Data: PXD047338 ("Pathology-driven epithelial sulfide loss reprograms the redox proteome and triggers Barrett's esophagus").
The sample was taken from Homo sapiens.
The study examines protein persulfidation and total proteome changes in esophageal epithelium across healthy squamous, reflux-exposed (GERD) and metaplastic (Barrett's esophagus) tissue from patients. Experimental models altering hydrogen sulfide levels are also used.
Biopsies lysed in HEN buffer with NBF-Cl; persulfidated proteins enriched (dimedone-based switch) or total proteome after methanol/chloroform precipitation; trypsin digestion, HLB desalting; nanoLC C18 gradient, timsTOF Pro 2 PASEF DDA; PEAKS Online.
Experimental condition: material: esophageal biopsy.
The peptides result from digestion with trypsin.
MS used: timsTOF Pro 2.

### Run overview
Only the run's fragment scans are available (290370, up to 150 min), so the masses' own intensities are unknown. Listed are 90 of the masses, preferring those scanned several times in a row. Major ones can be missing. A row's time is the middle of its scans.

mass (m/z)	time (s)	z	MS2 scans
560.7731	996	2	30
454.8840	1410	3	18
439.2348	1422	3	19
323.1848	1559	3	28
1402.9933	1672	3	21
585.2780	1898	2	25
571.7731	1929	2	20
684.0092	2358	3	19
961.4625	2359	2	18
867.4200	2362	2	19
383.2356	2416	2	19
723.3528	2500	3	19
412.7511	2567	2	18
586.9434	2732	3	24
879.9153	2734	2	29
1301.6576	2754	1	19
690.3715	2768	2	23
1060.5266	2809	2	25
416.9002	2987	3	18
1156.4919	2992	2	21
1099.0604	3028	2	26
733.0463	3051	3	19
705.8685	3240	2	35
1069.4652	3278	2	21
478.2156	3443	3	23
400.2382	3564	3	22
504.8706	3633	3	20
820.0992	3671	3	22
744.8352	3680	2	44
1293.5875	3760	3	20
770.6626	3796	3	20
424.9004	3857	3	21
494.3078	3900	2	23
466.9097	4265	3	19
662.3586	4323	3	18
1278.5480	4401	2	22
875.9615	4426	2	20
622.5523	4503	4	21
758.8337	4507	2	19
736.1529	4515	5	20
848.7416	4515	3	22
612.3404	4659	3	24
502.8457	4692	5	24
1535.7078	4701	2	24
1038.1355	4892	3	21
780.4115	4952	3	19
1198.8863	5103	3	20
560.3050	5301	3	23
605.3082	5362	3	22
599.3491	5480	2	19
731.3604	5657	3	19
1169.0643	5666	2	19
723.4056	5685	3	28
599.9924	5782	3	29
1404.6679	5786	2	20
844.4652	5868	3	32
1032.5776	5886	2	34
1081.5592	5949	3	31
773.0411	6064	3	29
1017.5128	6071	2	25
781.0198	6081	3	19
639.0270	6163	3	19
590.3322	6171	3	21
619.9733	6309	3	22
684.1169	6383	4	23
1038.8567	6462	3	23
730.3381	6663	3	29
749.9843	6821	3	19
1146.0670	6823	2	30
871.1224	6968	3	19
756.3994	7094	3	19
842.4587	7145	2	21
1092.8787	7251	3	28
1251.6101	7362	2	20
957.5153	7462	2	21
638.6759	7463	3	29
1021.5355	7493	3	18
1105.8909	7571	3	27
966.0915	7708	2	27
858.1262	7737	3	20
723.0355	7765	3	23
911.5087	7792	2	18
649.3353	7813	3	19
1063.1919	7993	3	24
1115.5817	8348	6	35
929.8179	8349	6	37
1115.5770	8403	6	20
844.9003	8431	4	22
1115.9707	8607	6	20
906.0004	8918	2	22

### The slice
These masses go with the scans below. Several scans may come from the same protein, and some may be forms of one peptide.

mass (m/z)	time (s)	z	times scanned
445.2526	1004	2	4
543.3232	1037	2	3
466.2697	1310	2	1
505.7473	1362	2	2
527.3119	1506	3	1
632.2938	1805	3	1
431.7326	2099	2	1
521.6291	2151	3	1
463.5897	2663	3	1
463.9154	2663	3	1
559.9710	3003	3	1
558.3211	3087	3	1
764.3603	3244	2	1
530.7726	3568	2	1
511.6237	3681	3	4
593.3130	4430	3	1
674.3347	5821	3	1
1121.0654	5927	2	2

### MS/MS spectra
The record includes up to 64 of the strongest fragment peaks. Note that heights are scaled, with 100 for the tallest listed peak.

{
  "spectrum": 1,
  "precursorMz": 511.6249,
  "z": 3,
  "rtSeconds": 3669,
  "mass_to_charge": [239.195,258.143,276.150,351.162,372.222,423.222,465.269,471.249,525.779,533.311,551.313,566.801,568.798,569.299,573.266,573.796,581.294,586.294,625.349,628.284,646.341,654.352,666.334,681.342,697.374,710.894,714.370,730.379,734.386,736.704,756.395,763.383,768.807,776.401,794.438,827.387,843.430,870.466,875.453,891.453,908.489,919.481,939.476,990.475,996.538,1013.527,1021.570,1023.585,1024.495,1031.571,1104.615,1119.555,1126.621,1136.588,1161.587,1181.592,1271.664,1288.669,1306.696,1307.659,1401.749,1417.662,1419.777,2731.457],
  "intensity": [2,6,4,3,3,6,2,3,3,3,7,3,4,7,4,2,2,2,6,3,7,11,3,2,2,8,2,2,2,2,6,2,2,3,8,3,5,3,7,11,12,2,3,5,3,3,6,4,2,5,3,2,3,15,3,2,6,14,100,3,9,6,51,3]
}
Fragment assignments: y2-H2O (258.143), y2 (276.150), internal-KDK (372.222), y3 (423.222), y4-H2O (533.311), y4 (551.313), y9²⁺ (568.798), y10²⁺ (625.349), y5 (666.334), y6 (794.438), y7-NH3 (891.453), y7 (908.489), y8 (1021.570), y9-NH3 (1119.555), y9 (1136.588), y11-H2O (1288.669), y11 (1306.696), y12-H2O (1401.749), y12 (1419.777)
Rank 1: IIGIDLNKDKFEK
Est. probability: 99%
Source protein: All-trans-retinol dehydrogenase [NAD(+)] ADH7 (ADH7, P40394)

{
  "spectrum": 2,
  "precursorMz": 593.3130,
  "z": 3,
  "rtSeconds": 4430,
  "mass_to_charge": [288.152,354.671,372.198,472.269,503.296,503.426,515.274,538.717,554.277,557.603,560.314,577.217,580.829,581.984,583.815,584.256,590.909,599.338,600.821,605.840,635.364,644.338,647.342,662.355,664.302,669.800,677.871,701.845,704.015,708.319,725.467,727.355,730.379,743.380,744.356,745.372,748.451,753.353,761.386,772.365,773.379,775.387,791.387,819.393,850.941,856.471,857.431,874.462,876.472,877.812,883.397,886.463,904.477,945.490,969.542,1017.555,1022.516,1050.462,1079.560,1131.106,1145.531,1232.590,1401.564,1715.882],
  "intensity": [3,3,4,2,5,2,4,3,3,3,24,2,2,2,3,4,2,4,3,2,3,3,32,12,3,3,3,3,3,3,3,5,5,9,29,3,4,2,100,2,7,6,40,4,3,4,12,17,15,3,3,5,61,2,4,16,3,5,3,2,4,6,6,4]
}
Fragment assignments: y7-H2O²⁺ (372.198), y4 (503.296), b5 (515.274), y5 (560.314), b11-H2O²⁺ (600.821), b6-H2O (644.338), y6 (647.342), b6 (662.355), y7-H2O (743.380), y7-NH3 (744.356), y7 (761.386), b7-H2O (773.379), b7 (791.387), y8-H2O (856.471), y8-NH3 (857.431), y8 (874.462), a8 (876.472), b8-H2O (886.463), b8 (904.477), y9-H2O (969.542), b9 (1017.555)
Rank 1: KISEGFELLNSGQSIR
Est. probability: 99%
Source protein: All-trans-retinol dehydrogenase [NAD(+)] ADH7 (ADH7, P40394)

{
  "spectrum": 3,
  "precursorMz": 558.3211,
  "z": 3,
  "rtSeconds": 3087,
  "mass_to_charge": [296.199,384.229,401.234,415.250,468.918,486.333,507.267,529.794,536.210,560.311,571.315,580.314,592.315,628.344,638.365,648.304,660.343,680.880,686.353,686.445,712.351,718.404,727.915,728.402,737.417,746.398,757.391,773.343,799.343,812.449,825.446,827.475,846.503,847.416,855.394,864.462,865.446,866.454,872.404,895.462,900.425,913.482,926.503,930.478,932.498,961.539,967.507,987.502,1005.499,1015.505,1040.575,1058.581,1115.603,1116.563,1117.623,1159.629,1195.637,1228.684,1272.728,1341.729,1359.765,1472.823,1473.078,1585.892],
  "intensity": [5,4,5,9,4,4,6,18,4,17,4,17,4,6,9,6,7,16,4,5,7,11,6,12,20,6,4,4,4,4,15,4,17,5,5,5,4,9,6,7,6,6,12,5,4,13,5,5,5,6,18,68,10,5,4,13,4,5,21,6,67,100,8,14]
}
Fragment assignments: b3-H2O (296.199), b4 (401.234), y7-NH3²⁺ (415.250), y9²⁺ (529.794), y10-H2O²⁺ (571.315), y10²⁺ (580.314), y11-NH3²⁺ (628.344), y6 (718.404), y13-H2O²⁺ (727.915), y13-NH3²⁺ (728.402), y7 (846.503), y8 (961.539), y9-H2O (1040.575), y9 (1058.581), y10 (1159.629), b11-NH3 (1195.637), y11 (1272.728), y12-H2O (1341.729), y12 (1359.765), y13 (1472.823), y14 (1585.892)
Rank 1: SLLSLTPDKKENLSK
Est. probability: 99%
Source protein: Protein FAM83B (FAM83B, Q5T0W9)

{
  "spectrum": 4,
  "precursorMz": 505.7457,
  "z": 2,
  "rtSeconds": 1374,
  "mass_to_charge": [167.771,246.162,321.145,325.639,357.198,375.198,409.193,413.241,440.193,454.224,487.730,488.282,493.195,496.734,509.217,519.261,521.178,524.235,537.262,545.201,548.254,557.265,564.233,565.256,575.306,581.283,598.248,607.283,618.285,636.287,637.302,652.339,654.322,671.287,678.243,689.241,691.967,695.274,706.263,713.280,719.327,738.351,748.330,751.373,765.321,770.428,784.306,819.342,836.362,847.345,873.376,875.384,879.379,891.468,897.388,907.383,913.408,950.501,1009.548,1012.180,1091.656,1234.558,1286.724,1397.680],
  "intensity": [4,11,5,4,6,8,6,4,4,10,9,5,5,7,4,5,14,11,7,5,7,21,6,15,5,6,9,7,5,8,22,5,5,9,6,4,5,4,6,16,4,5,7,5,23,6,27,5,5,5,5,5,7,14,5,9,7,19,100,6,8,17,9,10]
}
Fragment assignments: none made
Rank 1: none found

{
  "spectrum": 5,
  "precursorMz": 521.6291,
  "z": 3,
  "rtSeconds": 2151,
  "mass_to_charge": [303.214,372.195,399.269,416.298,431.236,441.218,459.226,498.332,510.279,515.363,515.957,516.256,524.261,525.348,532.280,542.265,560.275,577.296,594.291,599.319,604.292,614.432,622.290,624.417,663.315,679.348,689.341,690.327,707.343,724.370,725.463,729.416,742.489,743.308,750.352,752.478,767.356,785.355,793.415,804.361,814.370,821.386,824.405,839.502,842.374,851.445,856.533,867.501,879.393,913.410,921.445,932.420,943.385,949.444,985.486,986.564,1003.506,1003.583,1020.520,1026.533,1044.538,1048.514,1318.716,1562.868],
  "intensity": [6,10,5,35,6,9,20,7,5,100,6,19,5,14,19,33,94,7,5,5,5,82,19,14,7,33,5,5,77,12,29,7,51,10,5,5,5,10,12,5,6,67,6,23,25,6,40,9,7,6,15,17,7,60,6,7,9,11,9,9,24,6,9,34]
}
Fragment assignments: y2 (303.214), b3 (372.195), y3-NH3 (399.269), y3 (416.298), a4 (431.236), b4-H2O (441.218), b4 (459.226), y4-NH3 (498.332), y4 (515.363), precursor-NH3³⁺ (515.957), a5 (532.280), b5-H2O (542.265), b5 (560.275), y5 (614.432), a6 (679.348), b6-H2O (689.341), b6 (707.343), y6-NH3 (725.463), y6 (742.489), b7-NH3 (804.361), b7 (821.386), y7-NH3 (839.502), y7 (856.533), a8 (921.445), b8-NH3 (932.420), b8 (949.444), y8-NH3 (986.564), a9 (1020.520), b9 (1048.514), precursor (1562.868)
Rank 1: RTNSTFNQVVLKR
Est. probability: 99%
Source protein: Large ribosomal subunit protein eL18 (RPL18, Q07020)

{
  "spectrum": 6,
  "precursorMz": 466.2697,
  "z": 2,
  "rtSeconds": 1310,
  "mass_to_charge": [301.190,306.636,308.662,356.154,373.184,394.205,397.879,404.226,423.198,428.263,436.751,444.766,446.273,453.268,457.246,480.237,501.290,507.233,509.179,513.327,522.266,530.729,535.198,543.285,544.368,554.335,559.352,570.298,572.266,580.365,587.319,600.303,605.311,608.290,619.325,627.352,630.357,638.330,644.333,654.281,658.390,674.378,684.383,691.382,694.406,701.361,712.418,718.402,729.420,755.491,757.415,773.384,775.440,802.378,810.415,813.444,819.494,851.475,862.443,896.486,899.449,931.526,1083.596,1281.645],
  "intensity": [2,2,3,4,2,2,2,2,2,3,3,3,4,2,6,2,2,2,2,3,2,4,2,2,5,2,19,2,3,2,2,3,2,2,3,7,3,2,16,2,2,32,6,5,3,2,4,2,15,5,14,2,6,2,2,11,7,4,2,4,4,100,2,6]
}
Fragment assignments: b3-NH3 (356.154), b3 (373.184), y4-H2O (428.263), y4 (446.273), y5 (559.352), b5 (587.319), b6 (644.333), y6 (674.378), a7 (729.420), b7 (757.415), y7-NH3 (813.444), precursor (931.526)
Rank 1: TRDITGLR
Est. probability: 99%
Source protein: Tenascin (TNC, P24821)

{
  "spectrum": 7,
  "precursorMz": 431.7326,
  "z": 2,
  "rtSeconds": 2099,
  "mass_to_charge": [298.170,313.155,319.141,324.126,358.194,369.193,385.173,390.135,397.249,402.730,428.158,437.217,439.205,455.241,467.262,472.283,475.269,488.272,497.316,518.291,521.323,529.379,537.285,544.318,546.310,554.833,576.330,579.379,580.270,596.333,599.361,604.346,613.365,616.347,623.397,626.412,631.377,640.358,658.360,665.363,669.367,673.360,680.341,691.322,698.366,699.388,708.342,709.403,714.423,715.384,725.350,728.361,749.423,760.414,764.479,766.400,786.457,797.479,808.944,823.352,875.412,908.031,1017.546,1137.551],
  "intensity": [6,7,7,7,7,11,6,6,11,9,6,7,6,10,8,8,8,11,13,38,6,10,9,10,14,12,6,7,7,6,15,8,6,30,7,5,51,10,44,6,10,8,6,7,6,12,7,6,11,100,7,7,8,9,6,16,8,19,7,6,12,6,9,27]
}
Fragment assignments: b3 (319.141), y6²⁺ (358.194), y3 (397.249), y4 (544.318), y5 (658.360), y6-NH3 (698.366), y6 (715.384)
Rank 1: FGNFIHK
Est. probability: 90%
Source protein: Protein FAM83B (FAM83B, Q5T0W9)

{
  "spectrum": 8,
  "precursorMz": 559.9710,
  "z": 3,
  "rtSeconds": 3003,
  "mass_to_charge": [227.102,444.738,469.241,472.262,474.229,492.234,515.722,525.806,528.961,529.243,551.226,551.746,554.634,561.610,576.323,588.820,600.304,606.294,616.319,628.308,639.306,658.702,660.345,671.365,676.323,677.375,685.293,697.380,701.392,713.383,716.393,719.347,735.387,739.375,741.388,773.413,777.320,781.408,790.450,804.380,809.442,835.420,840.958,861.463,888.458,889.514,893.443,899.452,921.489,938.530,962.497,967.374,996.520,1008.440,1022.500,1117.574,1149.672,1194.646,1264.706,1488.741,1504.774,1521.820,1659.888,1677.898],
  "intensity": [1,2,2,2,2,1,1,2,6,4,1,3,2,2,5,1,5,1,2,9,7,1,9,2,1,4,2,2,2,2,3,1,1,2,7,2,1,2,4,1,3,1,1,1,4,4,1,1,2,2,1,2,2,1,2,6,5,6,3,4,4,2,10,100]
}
Fragment assignments: b7²⁺ (444.738), y4-NH3 (472.262), y9²⁺ (525.806), b4 (529.243), y5 (576.323), b5 (628.308), y6-NH3 (660.345), y6 (677.375), b6 (741.388), y7-NH3 (773.413), y7 (790.450), b7 (888.458), y10 (1149.672), precursor (1677.898)
Rank 1: ERENVLFLTSGTRR
Est. probability: 90%
Source protein: Ensconsin (MAP7, Q14244)

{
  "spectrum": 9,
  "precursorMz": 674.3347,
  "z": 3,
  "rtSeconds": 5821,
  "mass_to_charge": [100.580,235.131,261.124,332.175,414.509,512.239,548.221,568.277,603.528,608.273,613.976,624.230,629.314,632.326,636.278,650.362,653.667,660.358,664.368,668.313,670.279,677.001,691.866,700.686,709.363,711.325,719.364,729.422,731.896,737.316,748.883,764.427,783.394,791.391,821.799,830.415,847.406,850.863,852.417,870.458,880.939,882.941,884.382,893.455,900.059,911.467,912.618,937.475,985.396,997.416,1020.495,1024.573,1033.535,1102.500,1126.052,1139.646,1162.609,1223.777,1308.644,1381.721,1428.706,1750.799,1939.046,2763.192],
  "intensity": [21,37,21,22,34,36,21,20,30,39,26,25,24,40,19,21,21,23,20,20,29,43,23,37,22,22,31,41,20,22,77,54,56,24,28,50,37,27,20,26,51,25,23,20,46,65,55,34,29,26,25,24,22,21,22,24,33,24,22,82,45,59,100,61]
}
Fragment assignments: b2 (261.124), b6 (737.316), y12²⁺ (748.883), y13²⁺ (830.415), y14²⁺ (880.939), y15²⁺ (937.475), y11 (1381.721)
Rank 1: M[Oxidation]LTYDPMLLFTGRTW[Dioxidation]K
Est. probability: 25%
Other possibilities: M[Oxidation]LTYDPM[Dioxidation]LLFTGRTWK (15%); something unlisted (60%)
Source protein: All-trans-retinol dehydrogenase [NAD(+)] ADH7 (ADH7, P40394), if the peptide is right

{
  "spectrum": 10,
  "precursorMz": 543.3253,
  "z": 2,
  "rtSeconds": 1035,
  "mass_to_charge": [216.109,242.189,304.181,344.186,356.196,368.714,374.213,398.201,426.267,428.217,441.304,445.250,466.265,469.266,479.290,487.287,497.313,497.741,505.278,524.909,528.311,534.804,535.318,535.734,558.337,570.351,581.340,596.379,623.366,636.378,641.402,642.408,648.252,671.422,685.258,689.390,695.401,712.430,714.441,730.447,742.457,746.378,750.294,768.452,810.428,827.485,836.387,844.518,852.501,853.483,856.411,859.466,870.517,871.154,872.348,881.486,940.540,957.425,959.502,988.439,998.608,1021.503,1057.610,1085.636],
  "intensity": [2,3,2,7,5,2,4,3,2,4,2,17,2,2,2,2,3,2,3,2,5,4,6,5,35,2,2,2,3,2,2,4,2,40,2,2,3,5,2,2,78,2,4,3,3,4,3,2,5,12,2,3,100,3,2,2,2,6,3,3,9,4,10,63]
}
Fragment assignments: b3 (344.186), y3 (374.213), b4-NH3 (398.201), internal-QAIL (426.267), y4-NH3 (428.217), y4 (445.250), b5 (528.311), precursor-NH3²⁺ (534.804), y5 (558.337), b6 (641.402), y6 (671.422), b7-NH3 (695.401), b7 (712.430), y7 (742.457), y8-NH3 (853.483), y8 (870.517), y9 (998.608), precursor (1085.636)
Rank 1: SKQAILAAQR
Est. probability: 99%
Source protein: Endothelial differentiation-related factor 1 (EDF1, O60869)

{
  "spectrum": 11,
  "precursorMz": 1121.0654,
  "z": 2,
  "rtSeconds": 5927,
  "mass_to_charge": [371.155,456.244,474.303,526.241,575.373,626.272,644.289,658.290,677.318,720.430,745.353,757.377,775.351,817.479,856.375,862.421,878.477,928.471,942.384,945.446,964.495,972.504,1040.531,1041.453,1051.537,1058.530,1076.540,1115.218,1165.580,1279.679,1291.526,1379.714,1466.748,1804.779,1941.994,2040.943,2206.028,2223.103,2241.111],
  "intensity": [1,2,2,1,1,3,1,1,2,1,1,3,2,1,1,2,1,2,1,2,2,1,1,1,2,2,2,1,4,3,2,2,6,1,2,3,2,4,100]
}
Fragment assignments: b5-H2O (456.244), y4 (474.303), y6 (720.430), b8-H2O (757.377), b9 (862.421), b10-H2O (945.446), y8 (964.495), y9 (1051.537), b11-H2O (1058.530), b11 (1076.540), y10 (1165.580), y12 (1379.714), y13 (1466.748), precursor (2241.111)
Rank 1: ISVSSDSVSTLNSEDFVLVSR
Est. probability: 90%
Source protein: Rab GTPase-activating protein 1 (RABGAP1, Q9Y3P9)

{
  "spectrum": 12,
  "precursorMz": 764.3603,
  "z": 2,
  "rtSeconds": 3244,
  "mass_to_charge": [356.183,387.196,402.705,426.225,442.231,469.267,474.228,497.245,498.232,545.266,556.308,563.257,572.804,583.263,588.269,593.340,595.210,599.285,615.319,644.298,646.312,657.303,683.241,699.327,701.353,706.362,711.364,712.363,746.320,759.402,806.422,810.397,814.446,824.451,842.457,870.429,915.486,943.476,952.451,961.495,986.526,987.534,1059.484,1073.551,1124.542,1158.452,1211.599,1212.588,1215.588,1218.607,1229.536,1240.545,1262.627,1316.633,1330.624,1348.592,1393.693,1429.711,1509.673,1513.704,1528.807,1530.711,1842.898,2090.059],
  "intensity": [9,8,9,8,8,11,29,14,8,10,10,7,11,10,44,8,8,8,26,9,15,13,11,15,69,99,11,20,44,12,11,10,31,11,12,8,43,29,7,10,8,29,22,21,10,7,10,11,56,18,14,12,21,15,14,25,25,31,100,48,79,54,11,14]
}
Fragment assignments: y3 (387.196), y4 (474.228), y5 (588.269), b6-H2O (595.210), y6 (701.353), b9-H3PO4 (842.457), y8 (915.486), y9 (986.526), y10 (1073.551), y11 (1240.545), y13-H3PO4 (1316.633)
Rank 1: LSSS[Phospho]SATLLNSPDR
Est. probability: 80%
Other possibilities: LS[Phospho]SSSATLLNSPDR (10%); LSS[Phospho]SSATLLNSPDR (5%)
Source protein: Ensconsin (MAP7, Q14244)

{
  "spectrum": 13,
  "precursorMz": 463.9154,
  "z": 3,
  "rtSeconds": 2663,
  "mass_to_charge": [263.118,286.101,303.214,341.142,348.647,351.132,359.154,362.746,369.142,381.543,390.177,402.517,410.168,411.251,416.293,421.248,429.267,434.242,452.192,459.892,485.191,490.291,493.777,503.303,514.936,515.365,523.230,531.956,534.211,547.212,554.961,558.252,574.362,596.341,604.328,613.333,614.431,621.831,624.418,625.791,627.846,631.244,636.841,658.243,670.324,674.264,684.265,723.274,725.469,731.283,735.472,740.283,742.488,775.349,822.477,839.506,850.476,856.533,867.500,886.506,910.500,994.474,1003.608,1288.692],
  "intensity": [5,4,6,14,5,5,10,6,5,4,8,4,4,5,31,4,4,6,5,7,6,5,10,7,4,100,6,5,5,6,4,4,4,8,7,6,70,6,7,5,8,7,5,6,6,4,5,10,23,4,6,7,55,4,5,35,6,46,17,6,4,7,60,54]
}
Against scan 5, the neutral mass is about 173.14 Da lighter. Shared peaks include scan 5's y2, y3, y4, y5, y6 and y7. Moved by the same mass: that scan's b6 to 534.211 (b5 here).
Fragment assignments: b3 (286.101), y2 (303.214), b4-H2O (369.142), internal-FNQ (390.177), y3 (416.293), y4 (515.365), b5 (534.211), y10²⁺ (596.341), y5 (614.431), b6-NH3 (631.244), y6-NH3 (725.469), y6 (742.488), y7-NH3 (839.506), y7 (856.533), y8 (1003.608), y11 (1288.692)
Rank 1: TN[Ammonia-loss]STFNQVVLKR
Est. probability: 75%
Other possibilities: something unlisted (25%)
Source protein: Large ribosomal subunit protein eL18 (RPL18, Q07020), if the peptide is right

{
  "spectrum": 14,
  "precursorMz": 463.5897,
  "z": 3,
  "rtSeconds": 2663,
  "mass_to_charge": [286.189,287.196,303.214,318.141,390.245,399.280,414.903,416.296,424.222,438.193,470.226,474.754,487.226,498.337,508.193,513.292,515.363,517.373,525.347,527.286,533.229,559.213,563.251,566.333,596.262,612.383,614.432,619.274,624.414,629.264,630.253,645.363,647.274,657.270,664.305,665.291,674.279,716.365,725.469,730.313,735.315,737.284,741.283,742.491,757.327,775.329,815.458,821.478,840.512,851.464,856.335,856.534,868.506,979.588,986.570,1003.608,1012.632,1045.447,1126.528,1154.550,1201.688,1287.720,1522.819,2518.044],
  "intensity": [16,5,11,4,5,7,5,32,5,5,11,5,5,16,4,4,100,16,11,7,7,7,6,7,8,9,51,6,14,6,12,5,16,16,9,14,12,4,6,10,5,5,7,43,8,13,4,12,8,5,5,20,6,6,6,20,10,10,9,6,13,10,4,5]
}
Fragment assignments: y2-NH3 (286.189), y2 (303.214), internal-ST[Dehydrated]F (318.141), y3 (416.296), y4-NH3 (498.337), y4 (515.363), b5 (533.229), y5 (614.432), b6-H2O (629.264), b6-NH3 (630.253), b6 (647.274), y6-NH3 (725.469), y6 (742.491), b7-H2O (757.327), b7 (775.329), y7 (856.534), y8-NH3 (986.570), y8 (1003.608), y11 (1287.720)
Rank 1: TNST[Dehydrated]FNQVVLKR
Est. probability: 30%
Other possibilities: T[Dehydrated]NSTFNQVVLKR (30%); TNS[Dehydrated]TFNQVVLKR (25%)
Source protein: Large ribosomal subunit protein eL18 (RPL18, Q07020)

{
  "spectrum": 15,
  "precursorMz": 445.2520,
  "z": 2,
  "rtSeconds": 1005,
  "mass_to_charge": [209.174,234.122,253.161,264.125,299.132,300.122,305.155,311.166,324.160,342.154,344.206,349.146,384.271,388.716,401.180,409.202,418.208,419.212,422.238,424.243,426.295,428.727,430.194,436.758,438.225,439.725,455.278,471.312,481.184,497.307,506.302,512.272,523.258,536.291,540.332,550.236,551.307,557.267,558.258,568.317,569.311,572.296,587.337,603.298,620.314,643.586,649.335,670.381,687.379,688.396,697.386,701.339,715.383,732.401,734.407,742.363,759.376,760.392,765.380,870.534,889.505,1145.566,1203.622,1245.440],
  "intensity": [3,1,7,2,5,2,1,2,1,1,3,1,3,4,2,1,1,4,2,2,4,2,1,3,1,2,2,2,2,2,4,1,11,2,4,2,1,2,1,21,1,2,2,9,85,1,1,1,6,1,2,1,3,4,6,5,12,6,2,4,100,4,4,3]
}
Fragment assignments: b2-NH3 (253.161), internal-PSN (299.132), y2-NH3 (305.155), internal-SNF (349.146), y6²⁺ (388.716), y4 (523.258), b5 (568.317), y5 (620.314), b6-H2O (697.386), b6 (715.383), y6-NH3 (759.376)
Rank 1: LRPSNFR
Est. probability: 99%
Source protein: Tenascin (TNC, P24821) (or a close relative)

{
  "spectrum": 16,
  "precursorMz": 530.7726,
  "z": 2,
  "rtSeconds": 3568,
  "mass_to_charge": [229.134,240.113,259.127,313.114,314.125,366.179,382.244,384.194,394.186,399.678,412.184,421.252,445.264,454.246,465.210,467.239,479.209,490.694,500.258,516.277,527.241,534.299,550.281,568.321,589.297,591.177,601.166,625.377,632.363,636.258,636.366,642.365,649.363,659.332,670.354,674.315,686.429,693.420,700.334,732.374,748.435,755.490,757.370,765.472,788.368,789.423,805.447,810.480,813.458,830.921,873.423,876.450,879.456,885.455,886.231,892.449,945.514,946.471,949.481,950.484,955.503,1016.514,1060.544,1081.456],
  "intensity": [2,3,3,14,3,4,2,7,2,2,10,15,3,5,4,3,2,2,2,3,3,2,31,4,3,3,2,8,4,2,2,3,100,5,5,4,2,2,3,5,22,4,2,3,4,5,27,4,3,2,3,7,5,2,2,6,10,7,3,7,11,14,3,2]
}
Fragment assignments: b4 (313.114), b5 (412.184), y3 (421.252), y5 (649.363), y6 (748.435), y7 (805.447), y9 (945.514), precursor (1060.544)
Rank 1: DGT[Dehydrated]GVVEFVR
Est. probability: 75%
Other possibilities: D[Dehydrated]GTGVVEFVR (15%)
Source protein: Serine/arginine-rich splicing factor 1 (SRSF1, Q07955)

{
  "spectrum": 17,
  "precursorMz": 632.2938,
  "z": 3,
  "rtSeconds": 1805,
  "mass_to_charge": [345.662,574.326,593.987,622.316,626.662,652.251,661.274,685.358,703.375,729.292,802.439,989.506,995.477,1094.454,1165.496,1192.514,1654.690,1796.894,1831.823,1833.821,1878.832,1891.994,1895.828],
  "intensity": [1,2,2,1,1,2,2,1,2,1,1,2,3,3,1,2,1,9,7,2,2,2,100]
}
Fragment assignments: b6 (574.326), y11²⁺ (661.274), b7-H2O (685.358), b7 (703.375), b8 (802.439), y10 (1192.514)
Rank 1: GISSTKEVLDEDTDEEK
Est. probability: 60%
Other possibilities: something unlisted (40%)
Source protein: Rab GTPase-activating protein 1 (RABGAP1, Q9Y3P9), if the peptide is right

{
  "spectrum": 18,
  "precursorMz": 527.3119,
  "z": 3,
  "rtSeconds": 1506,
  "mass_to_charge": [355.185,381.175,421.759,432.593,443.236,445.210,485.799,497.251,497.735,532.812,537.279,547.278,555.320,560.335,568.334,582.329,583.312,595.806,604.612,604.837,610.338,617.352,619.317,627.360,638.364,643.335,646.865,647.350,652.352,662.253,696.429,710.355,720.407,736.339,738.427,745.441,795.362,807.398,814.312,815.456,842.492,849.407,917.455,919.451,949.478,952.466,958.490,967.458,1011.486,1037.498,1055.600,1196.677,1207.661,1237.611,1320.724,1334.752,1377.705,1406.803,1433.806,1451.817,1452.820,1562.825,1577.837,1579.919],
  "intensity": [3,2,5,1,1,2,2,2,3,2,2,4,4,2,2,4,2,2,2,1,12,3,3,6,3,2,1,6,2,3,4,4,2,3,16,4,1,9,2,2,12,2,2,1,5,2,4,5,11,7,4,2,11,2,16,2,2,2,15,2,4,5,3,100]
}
Fragment assignments: y7²⁺ (421.759), y8²⁺ (485.799), b10-NH3²⁺ (595.806), b5 (610.338), y5 (617.352), b11-NH3²⁺ (652.352), b6-H2O (720.407), b6 (738.427), y6 (745.441), y7 (842.492), y10 (1196.677), b10 (1207.661), b11 (1320.724), b12 (1433.806), precursor (1579.919)
Rank 1: VRQPEKPKEDLLK
Est. probability: 99%
Source protein: Protein FAM83B (FAM83B, Q5T0W9)

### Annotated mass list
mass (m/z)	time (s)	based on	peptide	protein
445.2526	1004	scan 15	LRPSNFR	TNC (or a close relative)
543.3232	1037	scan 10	SKQAILAAQR	EDF1
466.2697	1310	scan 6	TRDITGLR	TNC
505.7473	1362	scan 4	unlabelled	-
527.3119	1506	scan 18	VRQPEKPKEDLLK	FAM83B
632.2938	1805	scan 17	GISSTKEVLDEDTDEEK (uncertain)	RABGAP1, if the peptide is right
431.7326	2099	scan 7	FGNFIHK	FAM83B
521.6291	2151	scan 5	RTNSTFNQVVLKR	RPL18
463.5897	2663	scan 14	TNST[Dehydrated]FNQVVLKR (site uncertain)	RPL18
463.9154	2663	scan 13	TN[Ammonia-loss]STFNQVVLKR (uncertain)	RPL18, if the peptide is right
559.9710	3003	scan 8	ERENVLFLTSGTRR	MAP7
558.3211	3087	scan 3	SLLSLTPDKKENLSK	FAM83B
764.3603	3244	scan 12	LSSS[Phospho]SATLLNSPDR (site uncertain)	MAP7
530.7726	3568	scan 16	DGT[Dehydrated]GVVEFVR (site uncertain)	SRSF1
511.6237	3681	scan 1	IIGIDLNKDKFEK	ADH7
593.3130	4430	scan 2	KISEGFELLNSGQSIR	ADH7
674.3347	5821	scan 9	M[Oxidation]LTYDPMLLFTGRTW[Dioxidation]K (only a guess)	ADH7, if the peptide is right
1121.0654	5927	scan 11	ISVSSDSVSTLNSEDFVLVSR	RABGAP1

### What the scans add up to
- Scans 1 and 2: 2 peptides of All-trans-retinol dehydrogenase [NAD(+)] ADH7 (ADH7, P40394). These scans cover residues 231-243 and 366-381 of its 386 residues. Scan 9 may belong here too.
- Scans 3, 7 and 18: 3 peptides of Protein FAM83B (FAM83B, Q5T0W9). These scans cover residues 693-705, 777-791 and 1003-1009 of its 1011 residues.
- Scans 5 and 14: 2 peptides of Large ribosomal subunit protein eL18 (RPL18, Q07020). These scans cover residues 38-50 of its 188 residues. Scan 13 may belong here too.
- Scans 6 and 15: 2 peptides of Tenascin (TNC, P24821). These scans cover residues 1674-1681 and 2186-2192 of its 2201 residues. 1 of the peptides could also come from a close relative.
- Scans 8 and 12: 2 peptides of Ensconsin (MAP7, Q14244). These scans cover residues 199-212 and 299-312 of its 749 residues.